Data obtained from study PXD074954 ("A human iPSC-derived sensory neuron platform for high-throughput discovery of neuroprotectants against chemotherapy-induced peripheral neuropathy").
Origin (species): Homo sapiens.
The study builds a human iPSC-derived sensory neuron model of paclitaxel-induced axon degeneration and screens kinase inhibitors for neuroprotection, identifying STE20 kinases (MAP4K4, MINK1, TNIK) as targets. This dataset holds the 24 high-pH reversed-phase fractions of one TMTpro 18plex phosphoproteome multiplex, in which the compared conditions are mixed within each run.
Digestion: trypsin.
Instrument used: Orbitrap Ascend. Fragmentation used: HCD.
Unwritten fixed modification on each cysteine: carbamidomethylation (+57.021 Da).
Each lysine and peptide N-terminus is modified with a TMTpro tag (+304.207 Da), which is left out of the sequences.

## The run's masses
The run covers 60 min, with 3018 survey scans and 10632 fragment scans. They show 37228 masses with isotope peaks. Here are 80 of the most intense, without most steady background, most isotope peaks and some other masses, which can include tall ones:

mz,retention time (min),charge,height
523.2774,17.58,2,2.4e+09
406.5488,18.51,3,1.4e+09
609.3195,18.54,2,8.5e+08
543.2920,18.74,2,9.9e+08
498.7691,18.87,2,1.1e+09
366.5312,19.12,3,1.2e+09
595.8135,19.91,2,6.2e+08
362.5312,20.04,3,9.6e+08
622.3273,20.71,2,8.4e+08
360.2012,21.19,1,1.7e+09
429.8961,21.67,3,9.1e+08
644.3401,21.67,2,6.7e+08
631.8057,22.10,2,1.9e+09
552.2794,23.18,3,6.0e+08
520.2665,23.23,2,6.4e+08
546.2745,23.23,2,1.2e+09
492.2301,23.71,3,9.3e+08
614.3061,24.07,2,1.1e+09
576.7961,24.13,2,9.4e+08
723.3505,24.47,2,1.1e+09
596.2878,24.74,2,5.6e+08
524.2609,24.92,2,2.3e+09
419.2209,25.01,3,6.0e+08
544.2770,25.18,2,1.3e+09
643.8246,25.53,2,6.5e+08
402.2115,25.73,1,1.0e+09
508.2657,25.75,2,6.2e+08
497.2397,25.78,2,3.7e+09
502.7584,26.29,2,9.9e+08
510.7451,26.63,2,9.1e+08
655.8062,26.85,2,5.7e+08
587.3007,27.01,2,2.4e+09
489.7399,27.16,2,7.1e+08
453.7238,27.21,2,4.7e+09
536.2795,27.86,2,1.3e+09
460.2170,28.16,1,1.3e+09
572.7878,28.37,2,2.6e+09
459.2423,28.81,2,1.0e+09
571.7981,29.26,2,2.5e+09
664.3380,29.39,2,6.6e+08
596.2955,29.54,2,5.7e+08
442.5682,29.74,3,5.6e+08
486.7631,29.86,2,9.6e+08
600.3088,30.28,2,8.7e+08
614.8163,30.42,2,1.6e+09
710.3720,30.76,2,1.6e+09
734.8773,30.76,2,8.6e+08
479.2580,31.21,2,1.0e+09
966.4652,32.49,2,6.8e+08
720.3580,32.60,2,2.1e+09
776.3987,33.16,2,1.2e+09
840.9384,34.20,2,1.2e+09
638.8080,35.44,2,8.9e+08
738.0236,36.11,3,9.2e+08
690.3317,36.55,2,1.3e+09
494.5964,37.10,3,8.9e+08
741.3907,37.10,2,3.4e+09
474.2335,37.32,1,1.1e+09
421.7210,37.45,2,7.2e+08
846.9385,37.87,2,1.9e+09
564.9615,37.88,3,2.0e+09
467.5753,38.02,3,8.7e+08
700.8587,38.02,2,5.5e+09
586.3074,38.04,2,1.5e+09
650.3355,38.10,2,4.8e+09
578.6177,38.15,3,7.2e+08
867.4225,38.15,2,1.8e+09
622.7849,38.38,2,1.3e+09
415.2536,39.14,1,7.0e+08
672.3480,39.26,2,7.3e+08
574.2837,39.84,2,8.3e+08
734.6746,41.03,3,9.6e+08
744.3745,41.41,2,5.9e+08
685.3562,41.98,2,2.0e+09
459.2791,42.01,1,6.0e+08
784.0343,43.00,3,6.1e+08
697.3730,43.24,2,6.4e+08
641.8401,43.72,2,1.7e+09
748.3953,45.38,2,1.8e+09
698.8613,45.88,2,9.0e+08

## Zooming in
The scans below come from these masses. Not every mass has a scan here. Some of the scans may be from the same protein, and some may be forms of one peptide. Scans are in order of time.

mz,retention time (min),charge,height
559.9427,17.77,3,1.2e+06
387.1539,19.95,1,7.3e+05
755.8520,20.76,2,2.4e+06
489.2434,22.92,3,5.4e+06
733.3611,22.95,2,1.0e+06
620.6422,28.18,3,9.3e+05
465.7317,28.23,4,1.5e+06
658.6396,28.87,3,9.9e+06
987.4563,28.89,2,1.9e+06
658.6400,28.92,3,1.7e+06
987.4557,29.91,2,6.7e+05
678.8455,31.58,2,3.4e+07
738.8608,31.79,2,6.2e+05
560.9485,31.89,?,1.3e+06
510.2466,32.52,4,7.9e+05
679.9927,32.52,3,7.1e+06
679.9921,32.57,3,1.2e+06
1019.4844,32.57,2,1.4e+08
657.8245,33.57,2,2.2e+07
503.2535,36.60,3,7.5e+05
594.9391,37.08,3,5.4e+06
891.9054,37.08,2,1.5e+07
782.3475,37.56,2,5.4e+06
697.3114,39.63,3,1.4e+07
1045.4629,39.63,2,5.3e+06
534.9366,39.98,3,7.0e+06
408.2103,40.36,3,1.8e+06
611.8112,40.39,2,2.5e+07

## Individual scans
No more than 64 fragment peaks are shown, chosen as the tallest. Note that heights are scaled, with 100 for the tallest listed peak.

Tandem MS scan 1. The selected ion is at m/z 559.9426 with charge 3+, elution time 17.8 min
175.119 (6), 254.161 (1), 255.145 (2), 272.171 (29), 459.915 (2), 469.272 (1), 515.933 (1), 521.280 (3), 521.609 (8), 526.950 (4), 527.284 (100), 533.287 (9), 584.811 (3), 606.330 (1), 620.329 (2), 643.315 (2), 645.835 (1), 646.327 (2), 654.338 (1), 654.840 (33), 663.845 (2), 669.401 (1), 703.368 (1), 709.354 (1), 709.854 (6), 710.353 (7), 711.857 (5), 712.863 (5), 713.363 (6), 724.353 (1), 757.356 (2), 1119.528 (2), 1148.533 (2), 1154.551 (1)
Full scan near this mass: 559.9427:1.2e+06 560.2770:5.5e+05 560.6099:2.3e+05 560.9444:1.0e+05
Likeliest peptide: RPQHNSSGAS[Phospho]PR
Certainty: secure, 99%
Ion assignments:
175.119 → y1
272.171 → y2
469.272 → b5^2
584.811 → b8^2
620.329 → b9^2
254.161 → y2-18
255.145 → y2-17
643.315 → y7-98
757.356 → y8-98
1119.528 → y11-98
669.401 → b3-17
654.840 → b10-98^2
703.368 → b11-98^2
527.284 → precursor-98^3

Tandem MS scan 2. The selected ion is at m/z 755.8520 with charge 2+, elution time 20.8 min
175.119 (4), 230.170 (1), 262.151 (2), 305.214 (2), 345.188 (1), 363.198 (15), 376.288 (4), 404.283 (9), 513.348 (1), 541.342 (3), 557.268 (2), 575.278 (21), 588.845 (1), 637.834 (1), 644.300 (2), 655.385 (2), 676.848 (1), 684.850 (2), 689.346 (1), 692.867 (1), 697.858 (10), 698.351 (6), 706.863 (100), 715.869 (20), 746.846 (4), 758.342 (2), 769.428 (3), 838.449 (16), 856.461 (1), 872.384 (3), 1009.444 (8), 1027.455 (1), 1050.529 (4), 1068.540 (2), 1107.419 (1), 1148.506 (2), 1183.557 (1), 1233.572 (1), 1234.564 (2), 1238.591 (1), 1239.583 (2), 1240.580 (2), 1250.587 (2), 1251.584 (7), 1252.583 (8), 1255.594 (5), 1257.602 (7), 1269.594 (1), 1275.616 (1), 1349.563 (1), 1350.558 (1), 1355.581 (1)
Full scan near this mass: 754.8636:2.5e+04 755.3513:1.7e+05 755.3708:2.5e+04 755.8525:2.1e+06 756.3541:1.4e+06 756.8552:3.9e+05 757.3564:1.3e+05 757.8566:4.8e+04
Likeliest peptide: VHNNS[Phospho]PDTSR
Certainty: secure, 99%
Ion assignments:
175.119 → y1
262.151 → y2
363.198 → y3
575.278 → y5
1107.419 → y9
404.283 → b1
541.342 → b2
655.385 → b3
769.428 → b4
1148.506 → b7
345.188 → y3-18
557.268 → y5-18
644.300 → y6-98
758.342 → y7-98
872.384 → y8-98
1009.444 → y9-98
838.449 → b5-98
1050.529 → b7-98
376.288 → a1
513.348 → a2
706.863 → precursor-98^2
746.846 → precursor-18^2
305.214 → tag ion

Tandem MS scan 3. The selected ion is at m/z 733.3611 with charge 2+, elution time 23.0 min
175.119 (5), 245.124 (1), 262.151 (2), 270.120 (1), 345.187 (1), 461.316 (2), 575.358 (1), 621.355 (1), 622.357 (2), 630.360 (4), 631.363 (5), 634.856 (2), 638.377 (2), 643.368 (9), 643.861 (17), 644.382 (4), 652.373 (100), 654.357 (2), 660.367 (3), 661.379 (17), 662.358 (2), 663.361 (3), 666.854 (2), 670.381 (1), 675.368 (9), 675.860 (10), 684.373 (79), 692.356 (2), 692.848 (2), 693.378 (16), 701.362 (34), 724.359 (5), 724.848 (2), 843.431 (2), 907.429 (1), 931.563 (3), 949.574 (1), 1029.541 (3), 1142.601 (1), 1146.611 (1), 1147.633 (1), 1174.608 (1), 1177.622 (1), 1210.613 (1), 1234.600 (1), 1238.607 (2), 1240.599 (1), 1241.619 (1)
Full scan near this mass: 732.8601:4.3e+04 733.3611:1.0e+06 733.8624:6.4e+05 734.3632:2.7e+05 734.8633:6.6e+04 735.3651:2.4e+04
Likeliest peptide: RNS[Phospho]TTIM[Oxidation]SR
Certainty: probable, 85%
Other contenders: RNS[Phospho]LEGYSR - outside chance, 10%
Ion assignments under the best match:
175.119 → y1
262.151 → y2
724.359 → y6
461.316 → b1
575.358 → b2
245.124 → y2-17
345.187 → y3-64
660.367 → y6-64
907.429 → y8-98
644.382 → b3-98
684.373 → precursor-98^2
701.362 → precursor-64^2
724.848 → precursor-17^2

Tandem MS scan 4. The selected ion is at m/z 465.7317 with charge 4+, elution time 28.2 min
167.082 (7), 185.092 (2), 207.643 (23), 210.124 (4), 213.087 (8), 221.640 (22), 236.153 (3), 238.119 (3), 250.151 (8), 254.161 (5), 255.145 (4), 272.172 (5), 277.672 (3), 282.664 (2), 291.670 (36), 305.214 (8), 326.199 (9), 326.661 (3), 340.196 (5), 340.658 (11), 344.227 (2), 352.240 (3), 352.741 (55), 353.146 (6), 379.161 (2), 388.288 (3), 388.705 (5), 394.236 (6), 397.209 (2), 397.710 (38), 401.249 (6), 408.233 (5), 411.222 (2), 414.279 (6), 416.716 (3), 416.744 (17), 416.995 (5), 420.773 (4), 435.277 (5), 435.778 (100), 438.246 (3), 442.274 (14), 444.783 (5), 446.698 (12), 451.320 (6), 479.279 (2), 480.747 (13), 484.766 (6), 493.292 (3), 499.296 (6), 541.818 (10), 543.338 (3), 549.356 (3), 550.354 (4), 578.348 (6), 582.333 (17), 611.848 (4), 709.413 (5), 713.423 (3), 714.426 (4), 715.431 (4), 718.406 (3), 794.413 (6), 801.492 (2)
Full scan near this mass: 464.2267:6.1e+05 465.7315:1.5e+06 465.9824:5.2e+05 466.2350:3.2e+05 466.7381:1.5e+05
Likeliest peptide: HGT[Phospho]PDPS[Phospho]PRK
Certainty: secure, 99%
Ion assignments:
451.320 → y1
352.741 → y3^2
484.766 → y5^2
442.274 → b1
221.640 → b1^2
499.296 → b2
250.151 → b2^2
340.658 → b3^2
446.698 → b5^2
344.227 → y3-17^2
435.778 → y5-98^2
493.292 → y6-98^2
541.818 → y7-98^2
582.333 → b3-98
291.670 → b3-98^2
340.196 → b4-98^2
794.413 → b5-98
397.710 → b5-98^2
414.279 → a1
185.092 → int. PD-28
213.087 → int. PD
254.161 → int. PR
305.214 → tag ion

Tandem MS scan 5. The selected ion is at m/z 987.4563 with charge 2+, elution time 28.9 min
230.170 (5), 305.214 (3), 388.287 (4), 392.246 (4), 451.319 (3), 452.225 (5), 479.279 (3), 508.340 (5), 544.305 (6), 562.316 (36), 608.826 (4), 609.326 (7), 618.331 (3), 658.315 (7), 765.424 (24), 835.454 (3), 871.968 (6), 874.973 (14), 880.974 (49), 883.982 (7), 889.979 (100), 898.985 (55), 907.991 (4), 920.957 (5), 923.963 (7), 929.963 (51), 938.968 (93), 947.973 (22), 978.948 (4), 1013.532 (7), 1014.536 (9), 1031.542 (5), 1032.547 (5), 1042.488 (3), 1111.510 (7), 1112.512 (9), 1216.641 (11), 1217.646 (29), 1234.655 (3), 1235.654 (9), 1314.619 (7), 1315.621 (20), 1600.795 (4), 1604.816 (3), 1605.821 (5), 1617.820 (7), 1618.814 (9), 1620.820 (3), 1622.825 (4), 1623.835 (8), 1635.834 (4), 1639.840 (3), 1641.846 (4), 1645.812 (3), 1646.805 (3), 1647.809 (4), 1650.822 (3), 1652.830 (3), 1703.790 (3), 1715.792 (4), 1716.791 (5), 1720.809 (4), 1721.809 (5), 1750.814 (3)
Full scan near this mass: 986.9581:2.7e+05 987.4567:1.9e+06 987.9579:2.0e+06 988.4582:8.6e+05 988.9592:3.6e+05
Likeliest peptide: SST[Phospho]PRES[Phospho]PCGK
Certainty: probable, 90%
Ion assignments:
451.319 → y1
508.340 → y2
765.424 → y4
1314.619 → y8
392.246 → b1
479.279 → b2
1042.488 → b6
1216.641 → y8-98
608.826 → y8-98^2
562.316 → b3-98
1111.510 → b7-98
978.948 → precursor-17^2
305.214 → tag ion
1112.512 → b7-98 iso1

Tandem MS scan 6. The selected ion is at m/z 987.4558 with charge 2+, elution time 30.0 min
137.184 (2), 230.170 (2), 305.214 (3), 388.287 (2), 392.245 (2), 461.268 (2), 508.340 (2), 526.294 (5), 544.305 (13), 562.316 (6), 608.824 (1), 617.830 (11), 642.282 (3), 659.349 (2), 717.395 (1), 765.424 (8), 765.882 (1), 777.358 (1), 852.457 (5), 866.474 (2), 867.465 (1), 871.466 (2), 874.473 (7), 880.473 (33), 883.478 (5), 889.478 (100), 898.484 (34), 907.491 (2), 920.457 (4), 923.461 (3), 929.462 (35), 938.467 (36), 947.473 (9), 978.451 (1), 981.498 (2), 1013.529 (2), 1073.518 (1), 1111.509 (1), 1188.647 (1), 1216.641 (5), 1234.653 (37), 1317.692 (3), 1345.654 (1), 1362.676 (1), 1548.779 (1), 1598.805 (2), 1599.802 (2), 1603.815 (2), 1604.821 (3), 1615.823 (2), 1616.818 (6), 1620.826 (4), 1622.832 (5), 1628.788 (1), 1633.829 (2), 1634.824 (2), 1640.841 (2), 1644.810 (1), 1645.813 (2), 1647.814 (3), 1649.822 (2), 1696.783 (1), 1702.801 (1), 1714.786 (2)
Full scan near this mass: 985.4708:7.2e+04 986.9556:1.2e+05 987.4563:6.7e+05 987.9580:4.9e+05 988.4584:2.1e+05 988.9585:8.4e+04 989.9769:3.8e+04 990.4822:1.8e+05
The same precursor as scan 5. A modification may sit on another residue here, which would move the fragments between the two sites. The peaks in common include scan 5's b1, y2 and y4.
Likeliest peptide: SS[Phospho]T[Phospho]PRESPCGK
Certainty: probable, 85%
Other contenders: S[Phospho]ST[Phospho]PRESPCGK - outside chance, 10%
Ion assignments under the best match:
508.340 → y2
765.424 → y4
852.457 → y5
981.498 → y6
1234.653 → y8
617.830 → y8^2
392.245 → b1
1216.641 → y8-18
608.824 → y8-18^2
1317.692 → y9-98
659.349 → y9-98^2
461.268 → b2-98
642.282 → b3-98
1111.509 → b7-98
938.467 → precursor-98^2
978.451 → precursor-18^2
305.214 → tag ion

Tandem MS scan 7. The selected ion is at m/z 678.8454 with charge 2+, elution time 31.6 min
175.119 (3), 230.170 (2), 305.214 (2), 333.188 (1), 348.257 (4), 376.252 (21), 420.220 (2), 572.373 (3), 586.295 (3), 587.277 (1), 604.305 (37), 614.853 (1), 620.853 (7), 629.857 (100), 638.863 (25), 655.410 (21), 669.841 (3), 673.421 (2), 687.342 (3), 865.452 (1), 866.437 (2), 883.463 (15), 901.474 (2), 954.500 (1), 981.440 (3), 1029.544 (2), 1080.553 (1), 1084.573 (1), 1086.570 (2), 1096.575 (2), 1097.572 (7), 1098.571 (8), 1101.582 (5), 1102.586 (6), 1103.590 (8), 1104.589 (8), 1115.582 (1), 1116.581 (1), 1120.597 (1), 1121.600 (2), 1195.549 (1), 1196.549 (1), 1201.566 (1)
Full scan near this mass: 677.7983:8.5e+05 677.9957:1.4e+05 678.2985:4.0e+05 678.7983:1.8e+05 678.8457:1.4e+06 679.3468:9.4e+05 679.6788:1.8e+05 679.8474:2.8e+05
Likeliest peptide: APVT[Phospho]PSSASR
Certainty: secure, 98%
Ion assignments:
175.119 → y1
333.188 → y3
420.220 → y4
604.305 → y6
981.440 → y9
376.252 → b1
572.373 → b3
586.295 → y6-18
587.277 → y6-17
687.342 → y7-98
883.463 → y9-98
655.410 → b4-98
348.257 → a1
629.857 → precursor-98^2
669.841 → precursor-18^2
305.214 → tag ion

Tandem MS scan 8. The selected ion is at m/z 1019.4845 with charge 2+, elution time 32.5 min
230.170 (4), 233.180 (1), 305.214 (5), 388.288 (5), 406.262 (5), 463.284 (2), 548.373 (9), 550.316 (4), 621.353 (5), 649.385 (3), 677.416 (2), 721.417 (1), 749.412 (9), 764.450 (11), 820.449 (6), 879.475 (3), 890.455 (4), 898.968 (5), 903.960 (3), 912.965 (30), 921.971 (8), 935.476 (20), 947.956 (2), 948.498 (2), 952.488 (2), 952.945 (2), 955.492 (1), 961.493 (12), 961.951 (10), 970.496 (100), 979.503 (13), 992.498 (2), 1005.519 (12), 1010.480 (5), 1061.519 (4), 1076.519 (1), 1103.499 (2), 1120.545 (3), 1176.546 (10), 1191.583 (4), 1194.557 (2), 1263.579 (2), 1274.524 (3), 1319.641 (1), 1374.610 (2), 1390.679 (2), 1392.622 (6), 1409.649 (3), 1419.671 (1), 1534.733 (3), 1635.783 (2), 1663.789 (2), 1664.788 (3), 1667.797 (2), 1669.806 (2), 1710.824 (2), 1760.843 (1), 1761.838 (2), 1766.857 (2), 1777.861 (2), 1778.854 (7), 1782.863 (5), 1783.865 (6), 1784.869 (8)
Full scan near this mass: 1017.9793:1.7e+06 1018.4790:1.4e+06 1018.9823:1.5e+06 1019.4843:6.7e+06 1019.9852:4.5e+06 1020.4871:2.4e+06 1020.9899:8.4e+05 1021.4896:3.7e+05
Likeliest peptide: TGSAQADGS[Phospho]DSEKP
Certainty: secure, 99%
Ion assignments:
548.373 → y2
677.416 → y3
764.450 → y4
879.475 → y5
1103.499 → y7
406.262 → b1
463.284 → b2
550.316 → b3
621.353 → b4
749.412 → b5
820.449 → b6
935.476 → b7
992.498 → b8
1274.524 → b10
961.951 → b13^2
948.498 → y6-98
1005.519 → y7-98
1120.545 → y8-98
1191.583 → y9-98
1319.641 → y10-98
1390.679 → y11-98
1534.733 → y13-98
1061.519 → b9-98
1176.546 → b10-98
1263.579 → b11-98
1392.622 → b12-98
912.965 → b13-98^2
952.945 → b13-18^2
721.417 → a5
970.496 → precursor-98^2
1010.480 → precursor-18^2
649.385 → int. SEK
305.214 → tag ion

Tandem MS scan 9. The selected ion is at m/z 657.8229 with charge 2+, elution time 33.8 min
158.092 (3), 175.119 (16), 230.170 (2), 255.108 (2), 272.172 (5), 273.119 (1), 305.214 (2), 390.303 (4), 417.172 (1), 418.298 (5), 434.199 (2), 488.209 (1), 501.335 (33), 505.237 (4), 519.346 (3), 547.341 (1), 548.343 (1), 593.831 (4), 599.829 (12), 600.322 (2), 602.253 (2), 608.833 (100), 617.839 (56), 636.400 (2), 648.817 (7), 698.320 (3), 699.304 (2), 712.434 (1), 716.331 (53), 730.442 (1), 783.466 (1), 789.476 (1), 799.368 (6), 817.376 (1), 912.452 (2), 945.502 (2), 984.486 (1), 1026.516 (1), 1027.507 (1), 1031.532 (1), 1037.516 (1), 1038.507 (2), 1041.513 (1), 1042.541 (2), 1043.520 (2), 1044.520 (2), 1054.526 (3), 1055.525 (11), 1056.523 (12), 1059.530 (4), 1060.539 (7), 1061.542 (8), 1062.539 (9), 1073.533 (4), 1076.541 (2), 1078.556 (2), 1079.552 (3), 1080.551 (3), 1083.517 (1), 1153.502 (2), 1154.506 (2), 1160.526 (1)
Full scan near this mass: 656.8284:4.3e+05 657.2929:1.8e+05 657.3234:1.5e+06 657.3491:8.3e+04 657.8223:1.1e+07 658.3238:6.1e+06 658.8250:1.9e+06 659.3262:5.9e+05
Likeliest peptide: LT[Phospho]PNAGSDR
Certainty: secure, 99%
Ion assignments:
175.119 → y1
434.199 → y4
505.237 → y5
716.331 → y7
418.298 → b1
158.092 → y1-17
273.119 → y2-17
417.172 → y4-17
488.209 → y5-17
602.253 → y6-17
698.320 → y7-18
699.304 → y7-17
799.368 → y8-98
501.335 → b2-98
712.434 → b4-98
783.466 → b5-98
1042.541 → b8-98
390.303 → a1
608.833 → precursor-98^2
648.817 → precursor-18^2
305.214 → tag ion

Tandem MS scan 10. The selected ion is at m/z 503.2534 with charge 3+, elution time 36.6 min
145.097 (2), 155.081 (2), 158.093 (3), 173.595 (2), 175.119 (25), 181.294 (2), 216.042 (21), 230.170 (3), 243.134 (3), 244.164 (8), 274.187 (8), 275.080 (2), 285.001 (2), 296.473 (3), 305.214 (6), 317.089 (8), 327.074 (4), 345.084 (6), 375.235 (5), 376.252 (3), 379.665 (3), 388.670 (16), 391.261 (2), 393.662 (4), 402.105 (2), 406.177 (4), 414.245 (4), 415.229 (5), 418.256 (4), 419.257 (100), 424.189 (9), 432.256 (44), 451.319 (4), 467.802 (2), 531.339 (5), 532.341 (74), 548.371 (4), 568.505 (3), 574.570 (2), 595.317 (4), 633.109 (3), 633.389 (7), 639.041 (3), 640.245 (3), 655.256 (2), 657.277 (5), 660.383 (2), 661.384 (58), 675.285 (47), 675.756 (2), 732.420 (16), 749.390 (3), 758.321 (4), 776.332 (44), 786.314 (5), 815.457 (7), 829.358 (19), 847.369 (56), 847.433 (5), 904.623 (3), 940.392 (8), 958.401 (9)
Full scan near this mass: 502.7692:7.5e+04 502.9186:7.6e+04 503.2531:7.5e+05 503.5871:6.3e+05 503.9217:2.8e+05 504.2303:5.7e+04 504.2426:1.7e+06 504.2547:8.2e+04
Likeliest peptide: NLEATY[Phospho]GTVR
Certainty: secure, 99%
Ion assignments:
175.119 → y1
274.187 → y2
375.235 → y3
432.256 → y4
675.285 → y5
776.332 → y6
388.670 → y6^2
847.369 → y7
424.189 → y7^2
419.257 → b1
532.341 → b2
661.384 → b3
732.420 → b4
158.093 → y1-17
414.245 → y4-18
415.229 → y4-17
657.277 → y5-18
758.321 → y6-18
379.665 → y6-18^2
829.358 → y7-18
958.401 → y8-18
815.457 → b5-18
391.261 → a1
633.389 → a3
243.134 → int. LE
317.089 → int. TY[Phospho]-28
327.074 → int. TY[Phospho]-18
345.084 → int. TY[Phospho]
402.105 → int. TY[Phospho]G
216.042 → imm Y(ph)
305.214 → tag ion

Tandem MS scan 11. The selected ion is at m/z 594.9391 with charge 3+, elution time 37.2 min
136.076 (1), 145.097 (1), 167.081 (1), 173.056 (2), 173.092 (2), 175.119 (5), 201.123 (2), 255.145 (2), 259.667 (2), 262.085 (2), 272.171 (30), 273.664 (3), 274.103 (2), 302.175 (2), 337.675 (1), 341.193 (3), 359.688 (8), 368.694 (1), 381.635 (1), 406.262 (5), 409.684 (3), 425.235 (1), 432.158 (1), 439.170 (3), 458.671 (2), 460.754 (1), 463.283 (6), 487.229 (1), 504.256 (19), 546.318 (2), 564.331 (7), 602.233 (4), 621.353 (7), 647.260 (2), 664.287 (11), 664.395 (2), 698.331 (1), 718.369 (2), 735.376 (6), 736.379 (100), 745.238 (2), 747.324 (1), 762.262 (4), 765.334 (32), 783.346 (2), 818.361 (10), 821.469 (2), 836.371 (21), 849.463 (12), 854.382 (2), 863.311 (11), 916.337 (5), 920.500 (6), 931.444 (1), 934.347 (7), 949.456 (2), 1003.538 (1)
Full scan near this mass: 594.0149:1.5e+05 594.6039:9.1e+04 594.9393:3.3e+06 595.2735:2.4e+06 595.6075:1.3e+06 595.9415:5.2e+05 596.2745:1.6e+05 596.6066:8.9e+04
Likeliest peptide: TGTGDIATCYS[Phospho]PR
Certainty: secure, 99%
Ion assignments:
175.119 → y1
272.171 → y2
439.170 → y3
602.233 → y4
762.262 → y5
381.635 → y5^2
863.311 → y6
432.158 → y6^2
934.347 → y7
406.262 → b1
463.283 → b2
564.331 → b3
621.353 → b4
736.379 → b5
849.463 → b6
920.500 → b7
255.145 → y2-17
341.193 → y3-98
504.256 → y4-98
664.287 → y5-98
745.238 → y5-17
765.334 → y6-98
836.371 → y7-98
916.337 → y7-18
458.671 → y7-18^2
949.456 → y8-98
546.318 → b3-18
718.369 → b5-18
1003.538 → b8-18
821.469 → a6
145.097 → int. AT-28
173.056 → int. GD
173.092 → int. AT
262.085 → int. TC
274.103 → int. TGD
136.076 → imm Y

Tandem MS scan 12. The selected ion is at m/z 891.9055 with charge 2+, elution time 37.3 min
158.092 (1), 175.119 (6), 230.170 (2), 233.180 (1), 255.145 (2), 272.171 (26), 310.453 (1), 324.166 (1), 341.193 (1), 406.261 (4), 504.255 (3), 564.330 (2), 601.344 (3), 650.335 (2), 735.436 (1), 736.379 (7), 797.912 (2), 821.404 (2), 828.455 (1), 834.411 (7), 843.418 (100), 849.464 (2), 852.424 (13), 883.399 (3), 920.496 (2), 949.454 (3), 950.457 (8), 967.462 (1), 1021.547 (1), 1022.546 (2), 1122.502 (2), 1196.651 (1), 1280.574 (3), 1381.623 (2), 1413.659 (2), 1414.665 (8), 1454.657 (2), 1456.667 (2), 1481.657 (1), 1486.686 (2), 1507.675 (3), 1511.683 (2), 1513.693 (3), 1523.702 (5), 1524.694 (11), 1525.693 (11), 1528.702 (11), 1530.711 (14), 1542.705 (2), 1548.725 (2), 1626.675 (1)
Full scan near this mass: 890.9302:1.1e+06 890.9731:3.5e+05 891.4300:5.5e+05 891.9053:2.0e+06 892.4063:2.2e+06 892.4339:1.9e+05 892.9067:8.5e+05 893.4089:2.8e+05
Same neutral mass as scan 11, at another charge and at about the same time. Recurring here: that scan's b1, b3, b5, b6, b7, y1 and y2.
Likeliest peptide: TGTGDIATCYS[Phospho]PR
Certainty: secure, 99%
Ion assignments:
175.119 → y1
272.171 → y2
406.261 → b1
564.330 → b3
736.379 → b5
849.464 → b6
920.496 → b7
1021.547 → b8
158.092 → y1-17
255.145 → y2-17
341.193 → y3-98
504.255 → y4-98
949.454 → y8-98
1413.659 → b11-98
883.399 → precursor-17^2

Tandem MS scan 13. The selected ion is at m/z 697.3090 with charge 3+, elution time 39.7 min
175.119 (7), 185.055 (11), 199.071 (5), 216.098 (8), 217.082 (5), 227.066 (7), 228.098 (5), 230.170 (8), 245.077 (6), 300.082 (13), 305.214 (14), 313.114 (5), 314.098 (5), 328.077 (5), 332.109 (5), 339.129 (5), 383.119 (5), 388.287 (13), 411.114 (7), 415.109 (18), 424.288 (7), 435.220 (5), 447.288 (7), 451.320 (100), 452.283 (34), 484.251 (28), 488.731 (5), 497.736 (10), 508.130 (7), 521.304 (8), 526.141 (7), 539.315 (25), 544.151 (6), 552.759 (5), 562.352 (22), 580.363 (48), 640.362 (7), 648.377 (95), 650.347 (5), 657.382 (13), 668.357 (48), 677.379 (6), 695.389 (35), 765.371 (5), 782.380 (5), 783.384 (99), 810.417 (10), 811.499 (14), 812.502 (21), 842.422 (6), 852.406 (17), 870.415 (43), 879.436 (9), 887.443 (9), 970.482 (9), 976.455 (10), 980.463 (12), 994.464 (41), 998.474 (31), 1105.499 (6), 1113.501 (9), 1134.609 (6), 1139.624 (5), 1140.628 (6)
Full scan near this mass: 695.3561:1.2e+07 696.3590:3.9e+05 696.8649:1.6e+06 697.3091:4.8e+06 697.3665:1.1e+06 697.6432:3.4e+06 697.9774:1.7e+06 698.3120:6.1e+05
Likeliest peptide: FSEDSQDS[Phospho]DDEK
Certainty: secure, 99%
Ion assignments:
451.320 → y1
580.363 → y2
695.389 → y3
810.417 → y4
452.283 → b1
539.315 → b2
668.357 → b3
783.384 → b4
870.415 → b5
998.474 → b6
1113.501 → b7
562.352 → y2-18
677.379 → y3-18
879.436 → y5-98
994.464 → y6-98
497.736 → y6-98^2
521.304 → b2-18
650.347 → b3-18
765.371 → b4-18
852.406 → b5-18
980.463 → b6-18
424.288 → a1
640.362 → a3
842.422 → a5
970.482 → a6
199.071 → int. SE-18
216.098 → int. SQ
217.082 → int. SE
227.066 → int. ED-18
245.077 → int. ED
314.098 → int. SED-18
332.109 → int. SED
305.214 → tag ion

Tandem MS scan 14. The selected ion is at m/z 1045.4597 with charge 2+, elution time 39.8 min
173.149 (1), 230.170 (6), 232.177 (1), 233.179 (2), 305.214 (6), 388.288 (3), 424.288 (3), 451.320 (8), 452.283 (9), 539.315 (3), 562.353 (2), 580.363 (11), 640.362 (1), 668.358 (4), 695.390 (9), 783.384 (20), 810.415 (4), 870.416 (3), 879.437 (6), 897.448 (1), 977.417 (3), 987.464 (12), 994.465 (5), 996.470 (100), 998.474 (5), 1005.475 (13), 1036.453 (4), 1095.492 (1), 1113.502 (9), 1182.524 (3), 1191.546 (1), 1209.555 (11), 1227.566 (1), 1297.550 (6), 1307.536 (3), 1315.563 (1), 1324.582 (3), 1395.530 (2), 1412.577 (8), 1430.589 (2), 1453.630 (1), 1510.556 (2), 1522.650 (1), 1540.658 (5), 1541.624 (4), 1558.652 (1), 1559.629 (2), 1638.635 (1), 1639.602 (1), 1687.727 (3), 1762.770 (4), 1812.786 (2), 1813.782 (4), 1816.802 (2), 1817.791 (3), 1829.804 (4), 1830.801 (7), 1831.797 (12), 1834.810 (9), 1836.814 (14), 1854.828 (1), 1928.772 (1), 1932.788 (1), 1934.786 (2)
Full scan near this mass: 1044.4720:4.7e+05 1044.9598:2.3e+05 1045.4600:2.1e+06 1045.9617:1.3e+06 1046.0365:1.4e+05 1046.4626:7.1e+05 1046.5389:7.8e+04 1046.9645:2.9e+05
Same neutral mass as scan 13, at another charge and at about the same time. Shared peaks include that scan's b4, b5, b6, b7, y1, y2, y3 and y4.
Likeliest peptide: FSEDSQDS[Phospho]DDEK
Certainty: secure, 99%
Ion assignments:
451.320 → y1
580.363 → y2
695.390 → y3
810.415 → y4
977.417 → y5
1307.536 → y8
1638.635 → y11
452.283 → b1
539.315 → b2
668.358 → b3
783.384 → b4
870.416 → b5
998.474 → b6
1113.502 → b7
1395.530 → b9
1510.556 → b10
1639.602 → b11
562.353 → y2-18
879.437 → y5-98
994.465 → y6-98
1209.555 → y8-98
1324.582 → y9-98
1453.630 → y10-98
1540.658 → y11-98
1095.492 → b7-18
1182.524 → b8-98
1297.550 → b9-98
1412.577 → b10-98
1541.624 → b11-98
424.288 → a1
640.362 → a3
996.470 → precursor-98^2
1036.453 → precursor-18^2
305.214 → tag ion

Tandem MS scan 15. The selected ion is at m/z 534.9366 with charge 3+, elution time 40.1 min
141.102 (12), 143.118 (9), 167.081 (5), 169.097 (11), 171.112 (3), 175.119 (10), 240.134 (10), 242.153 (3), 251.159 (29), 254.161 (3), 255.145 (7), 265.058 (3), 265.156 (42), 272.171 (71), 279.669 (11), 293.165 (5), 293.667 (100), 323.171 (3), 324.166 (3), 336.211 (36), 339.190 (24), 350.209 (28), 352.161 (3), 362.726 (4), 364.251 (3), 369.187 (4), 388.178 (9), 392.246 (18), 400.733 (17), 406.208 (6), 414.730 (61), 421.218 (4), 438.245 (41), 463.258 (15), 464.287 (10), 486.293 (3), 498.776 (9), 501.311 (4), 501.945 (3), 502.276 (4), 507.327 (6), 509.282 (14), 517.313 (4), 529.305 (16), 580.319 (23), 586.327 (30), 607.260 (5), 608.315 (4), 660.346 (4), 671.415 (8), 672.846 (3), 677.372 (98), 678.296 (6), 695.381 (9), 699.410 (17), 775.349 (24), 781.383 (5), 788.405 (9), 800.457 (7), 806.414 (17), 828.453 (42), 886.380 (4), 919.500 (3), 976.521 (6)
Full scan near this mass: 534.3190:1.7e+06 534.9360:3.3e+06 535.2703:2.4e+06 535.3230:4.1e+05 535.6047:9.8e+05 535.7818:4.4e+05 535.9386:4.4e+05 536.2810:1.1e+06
Likeliest peptide: SHGLEPAAPS[Phospho]PR
Certainty: secure, 99%
Ion assignments:
175.119 → y1
272.171 → y2
607.260 → y5
678.296 → y6
775.349 → y7
388.178 → y7^2
392.246 → b1
529.305 → b2
265.156 → b2^2
586.327 → b3
293.667 → b3^2
699.410 → b4
350.209 → b4^2
828.453 → b5
414.730 → b5^2
463.258 → b6^2
498.776 → b7^2
254.161 → y2-18
255.145 → y2-17
438.245 → y4-98
509.282 → y5-98
580.319 → y6-98
677.372 → y7-98
339.190 → y7-98^2
806.414 → y8-98
886.380 → y8-18
919.500 → y9-98
976.521 → y10-98
364.251 → a1
501.311 → a2
671.415 → a4
800.457 → a5
502.276 → precursor-98^3
141.102 → int. PA-28
143.118 → int. GL-28
169.097 → int. PA
171.112 → int. GL
240.134 → int. PAA
265.058 → int. PS[Phospho]

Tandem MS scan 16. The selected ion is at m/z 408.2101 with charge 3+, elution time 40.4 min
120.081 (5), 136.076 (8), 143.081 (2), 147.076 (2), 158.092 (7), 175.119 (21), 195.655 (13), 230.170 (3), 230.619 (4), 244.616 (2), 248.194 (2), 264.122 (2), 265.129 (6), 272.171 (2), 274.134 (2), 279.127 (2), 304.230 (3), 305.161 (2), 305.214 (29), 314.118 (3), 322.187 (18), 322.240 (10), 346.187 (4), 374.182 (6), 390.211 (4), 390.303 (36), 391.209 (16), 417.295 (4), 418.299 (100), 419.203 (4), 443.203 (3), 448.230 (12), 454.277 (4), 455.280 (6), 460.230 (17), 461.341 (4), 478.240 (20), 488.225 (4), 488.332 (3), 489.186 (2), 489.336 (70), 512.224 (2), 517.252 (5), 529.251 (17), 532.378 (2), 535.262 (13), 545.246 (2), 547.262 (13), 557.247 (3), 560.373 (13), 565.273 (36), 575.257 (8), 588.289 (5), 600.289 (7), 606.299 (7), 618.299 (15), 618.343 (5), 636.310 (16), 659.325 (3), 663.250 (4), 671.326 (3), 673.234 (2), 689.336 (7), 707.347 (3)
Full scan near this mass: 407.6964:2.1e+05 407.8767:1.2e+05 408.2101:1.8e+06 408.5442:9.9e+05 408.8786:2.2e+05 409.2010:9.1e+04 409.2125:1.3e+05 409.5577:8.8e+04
Likeliest peptide: IAASSS[Phospho]FR
Certainty: secure, 98%
Ion assignments:
175.119 → y1
322.187 → y2
489.186 → y3
663.250 → y5
418.299 → b1
489.336 → b2
560.373 → b3
158.092 → y1-17
305.161 → y2-17
391.209 → y3-98
478.240 → y4-98
565.273 → y5-98
636.310 → y6-98
707.347 → y7-98
390.303 → a1
461.341 → a2
532.378 → a3
143.081 → int. AA
120.081 → imm F
305.214 → tag ion

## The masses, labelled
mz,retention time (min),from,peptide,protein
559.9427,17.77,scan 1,RPQHNSSGAS[Phospho]PR,BUD13
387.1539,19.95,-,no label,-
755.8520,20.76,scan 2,VHNNS[Phospho]PDTSR,BUD13
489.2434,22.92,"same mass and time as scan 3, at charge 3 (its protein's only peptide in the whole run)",RNS[Phospho]TTIM[Oxidation]SR,PABIR2 (rests on one peptide)
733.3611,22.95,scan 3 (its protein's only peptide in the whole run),RNS[Phospho]TTIM[Oxidation]SR,PABIR2 (rests on one peptide)
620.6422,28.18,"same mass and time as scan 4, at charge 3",HGT[Phospho]PDPS[Phospho]PRK,BUD13
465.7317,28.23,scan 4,HGT[Phospho]PDPS[Phospho]PRK,BUD13
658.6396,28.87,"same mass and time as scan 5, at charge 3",SST[Phospho]PRES[Phospho]PCGK,RANBP2 (or a close relative)
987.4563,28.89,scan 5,SST[Phospho]PRES[Phospho]PCGK,RANBP2 (or a close relative)
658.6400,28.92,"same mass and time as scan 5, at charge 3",SST[Phospho]PRES[Phospho]PCGK,RANBP2 (or a close relative)
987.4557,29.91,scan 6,SS[Phospho]T[Phospho]PRESPCGK (site uncertain),RANBP2 (or a close relative)
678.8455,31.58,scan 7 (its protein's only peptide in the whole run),APVT[Phospho]PSSASR,DIP2C (rests on one peptide)
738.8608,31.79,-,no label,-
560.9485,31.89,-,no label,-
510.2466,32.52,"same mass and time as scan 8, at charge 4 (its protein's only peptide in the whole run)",TGSAQADGS[Phospho]DSEKP,CELSR1 (rests on one peptide)
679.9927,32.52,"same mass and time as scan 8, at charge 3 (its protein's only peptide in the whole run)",TGSAQADGS[Phospho]DSEKP,CELSR1 (rests on one peptide)
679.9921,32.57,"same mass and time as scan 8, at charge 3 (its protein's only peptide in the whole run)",TGSAQADGS[Phospho]DSEKP,CELSR1 (rests on one peptide)
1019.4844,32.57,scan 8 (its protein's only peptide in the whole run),TGSAQADGS[Phospho]DSEKP,CELSR1 (rests on one peptide)
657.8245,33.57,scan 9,LT[Phospho]PNAGSDR,RANBP2
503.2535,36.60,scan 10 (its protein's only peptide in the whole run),NLEATY[Phospho]GTVR,ANKRD26 (rests on one peptide)
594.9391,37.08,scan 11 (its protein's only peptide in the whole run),TGTGDIATCYS[Phospho]PR,ARHGEF12 (rests on one peptide)
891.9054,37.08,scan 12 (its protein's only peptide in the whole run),TGTGDIATCYS[Phospho]PR,ARHGEF12 (rests on one peptide)
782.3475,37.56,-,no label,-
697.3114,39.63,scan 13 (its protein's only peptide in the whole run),FSEDSQDS[Phospho]DDEK,PTGES3 (rests on one peptide)
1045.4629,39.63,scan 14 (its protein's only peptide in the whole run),FSEDSQDS[Phospho]DDEK,PTGES3 (rests on one peptide)
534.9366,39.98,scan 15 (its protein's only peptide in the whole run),SHGLEPAAPS[Phospho]PR,PRR12 (rests on one peptide)
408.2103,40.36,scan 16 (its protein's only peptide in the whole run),IAASSS[Phospho]FR,SH3GL1 (rests on one peptide)
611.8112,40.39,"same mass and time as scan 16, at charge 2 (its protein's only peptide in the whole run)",IAASSS[Phospho]FR,SH3GL1 (rests on one peptide)

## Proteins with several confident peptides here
- Scans 1, 2 and 4: 3 peptides of BUD13 homolog (BUD13, Q9BRD0). These scans cover residues 133-142, 205-216 and 244-253 of its 619 residues.
- Scans 5, 6 and 9: 2 peptides of E3 SUMO-protein ligase RanBP2 (RANBP2, P49792). These scans cover residues 1254-1262 and 2456-2466 of its 3224 residues. 1 of the peptides could also come from a close relative.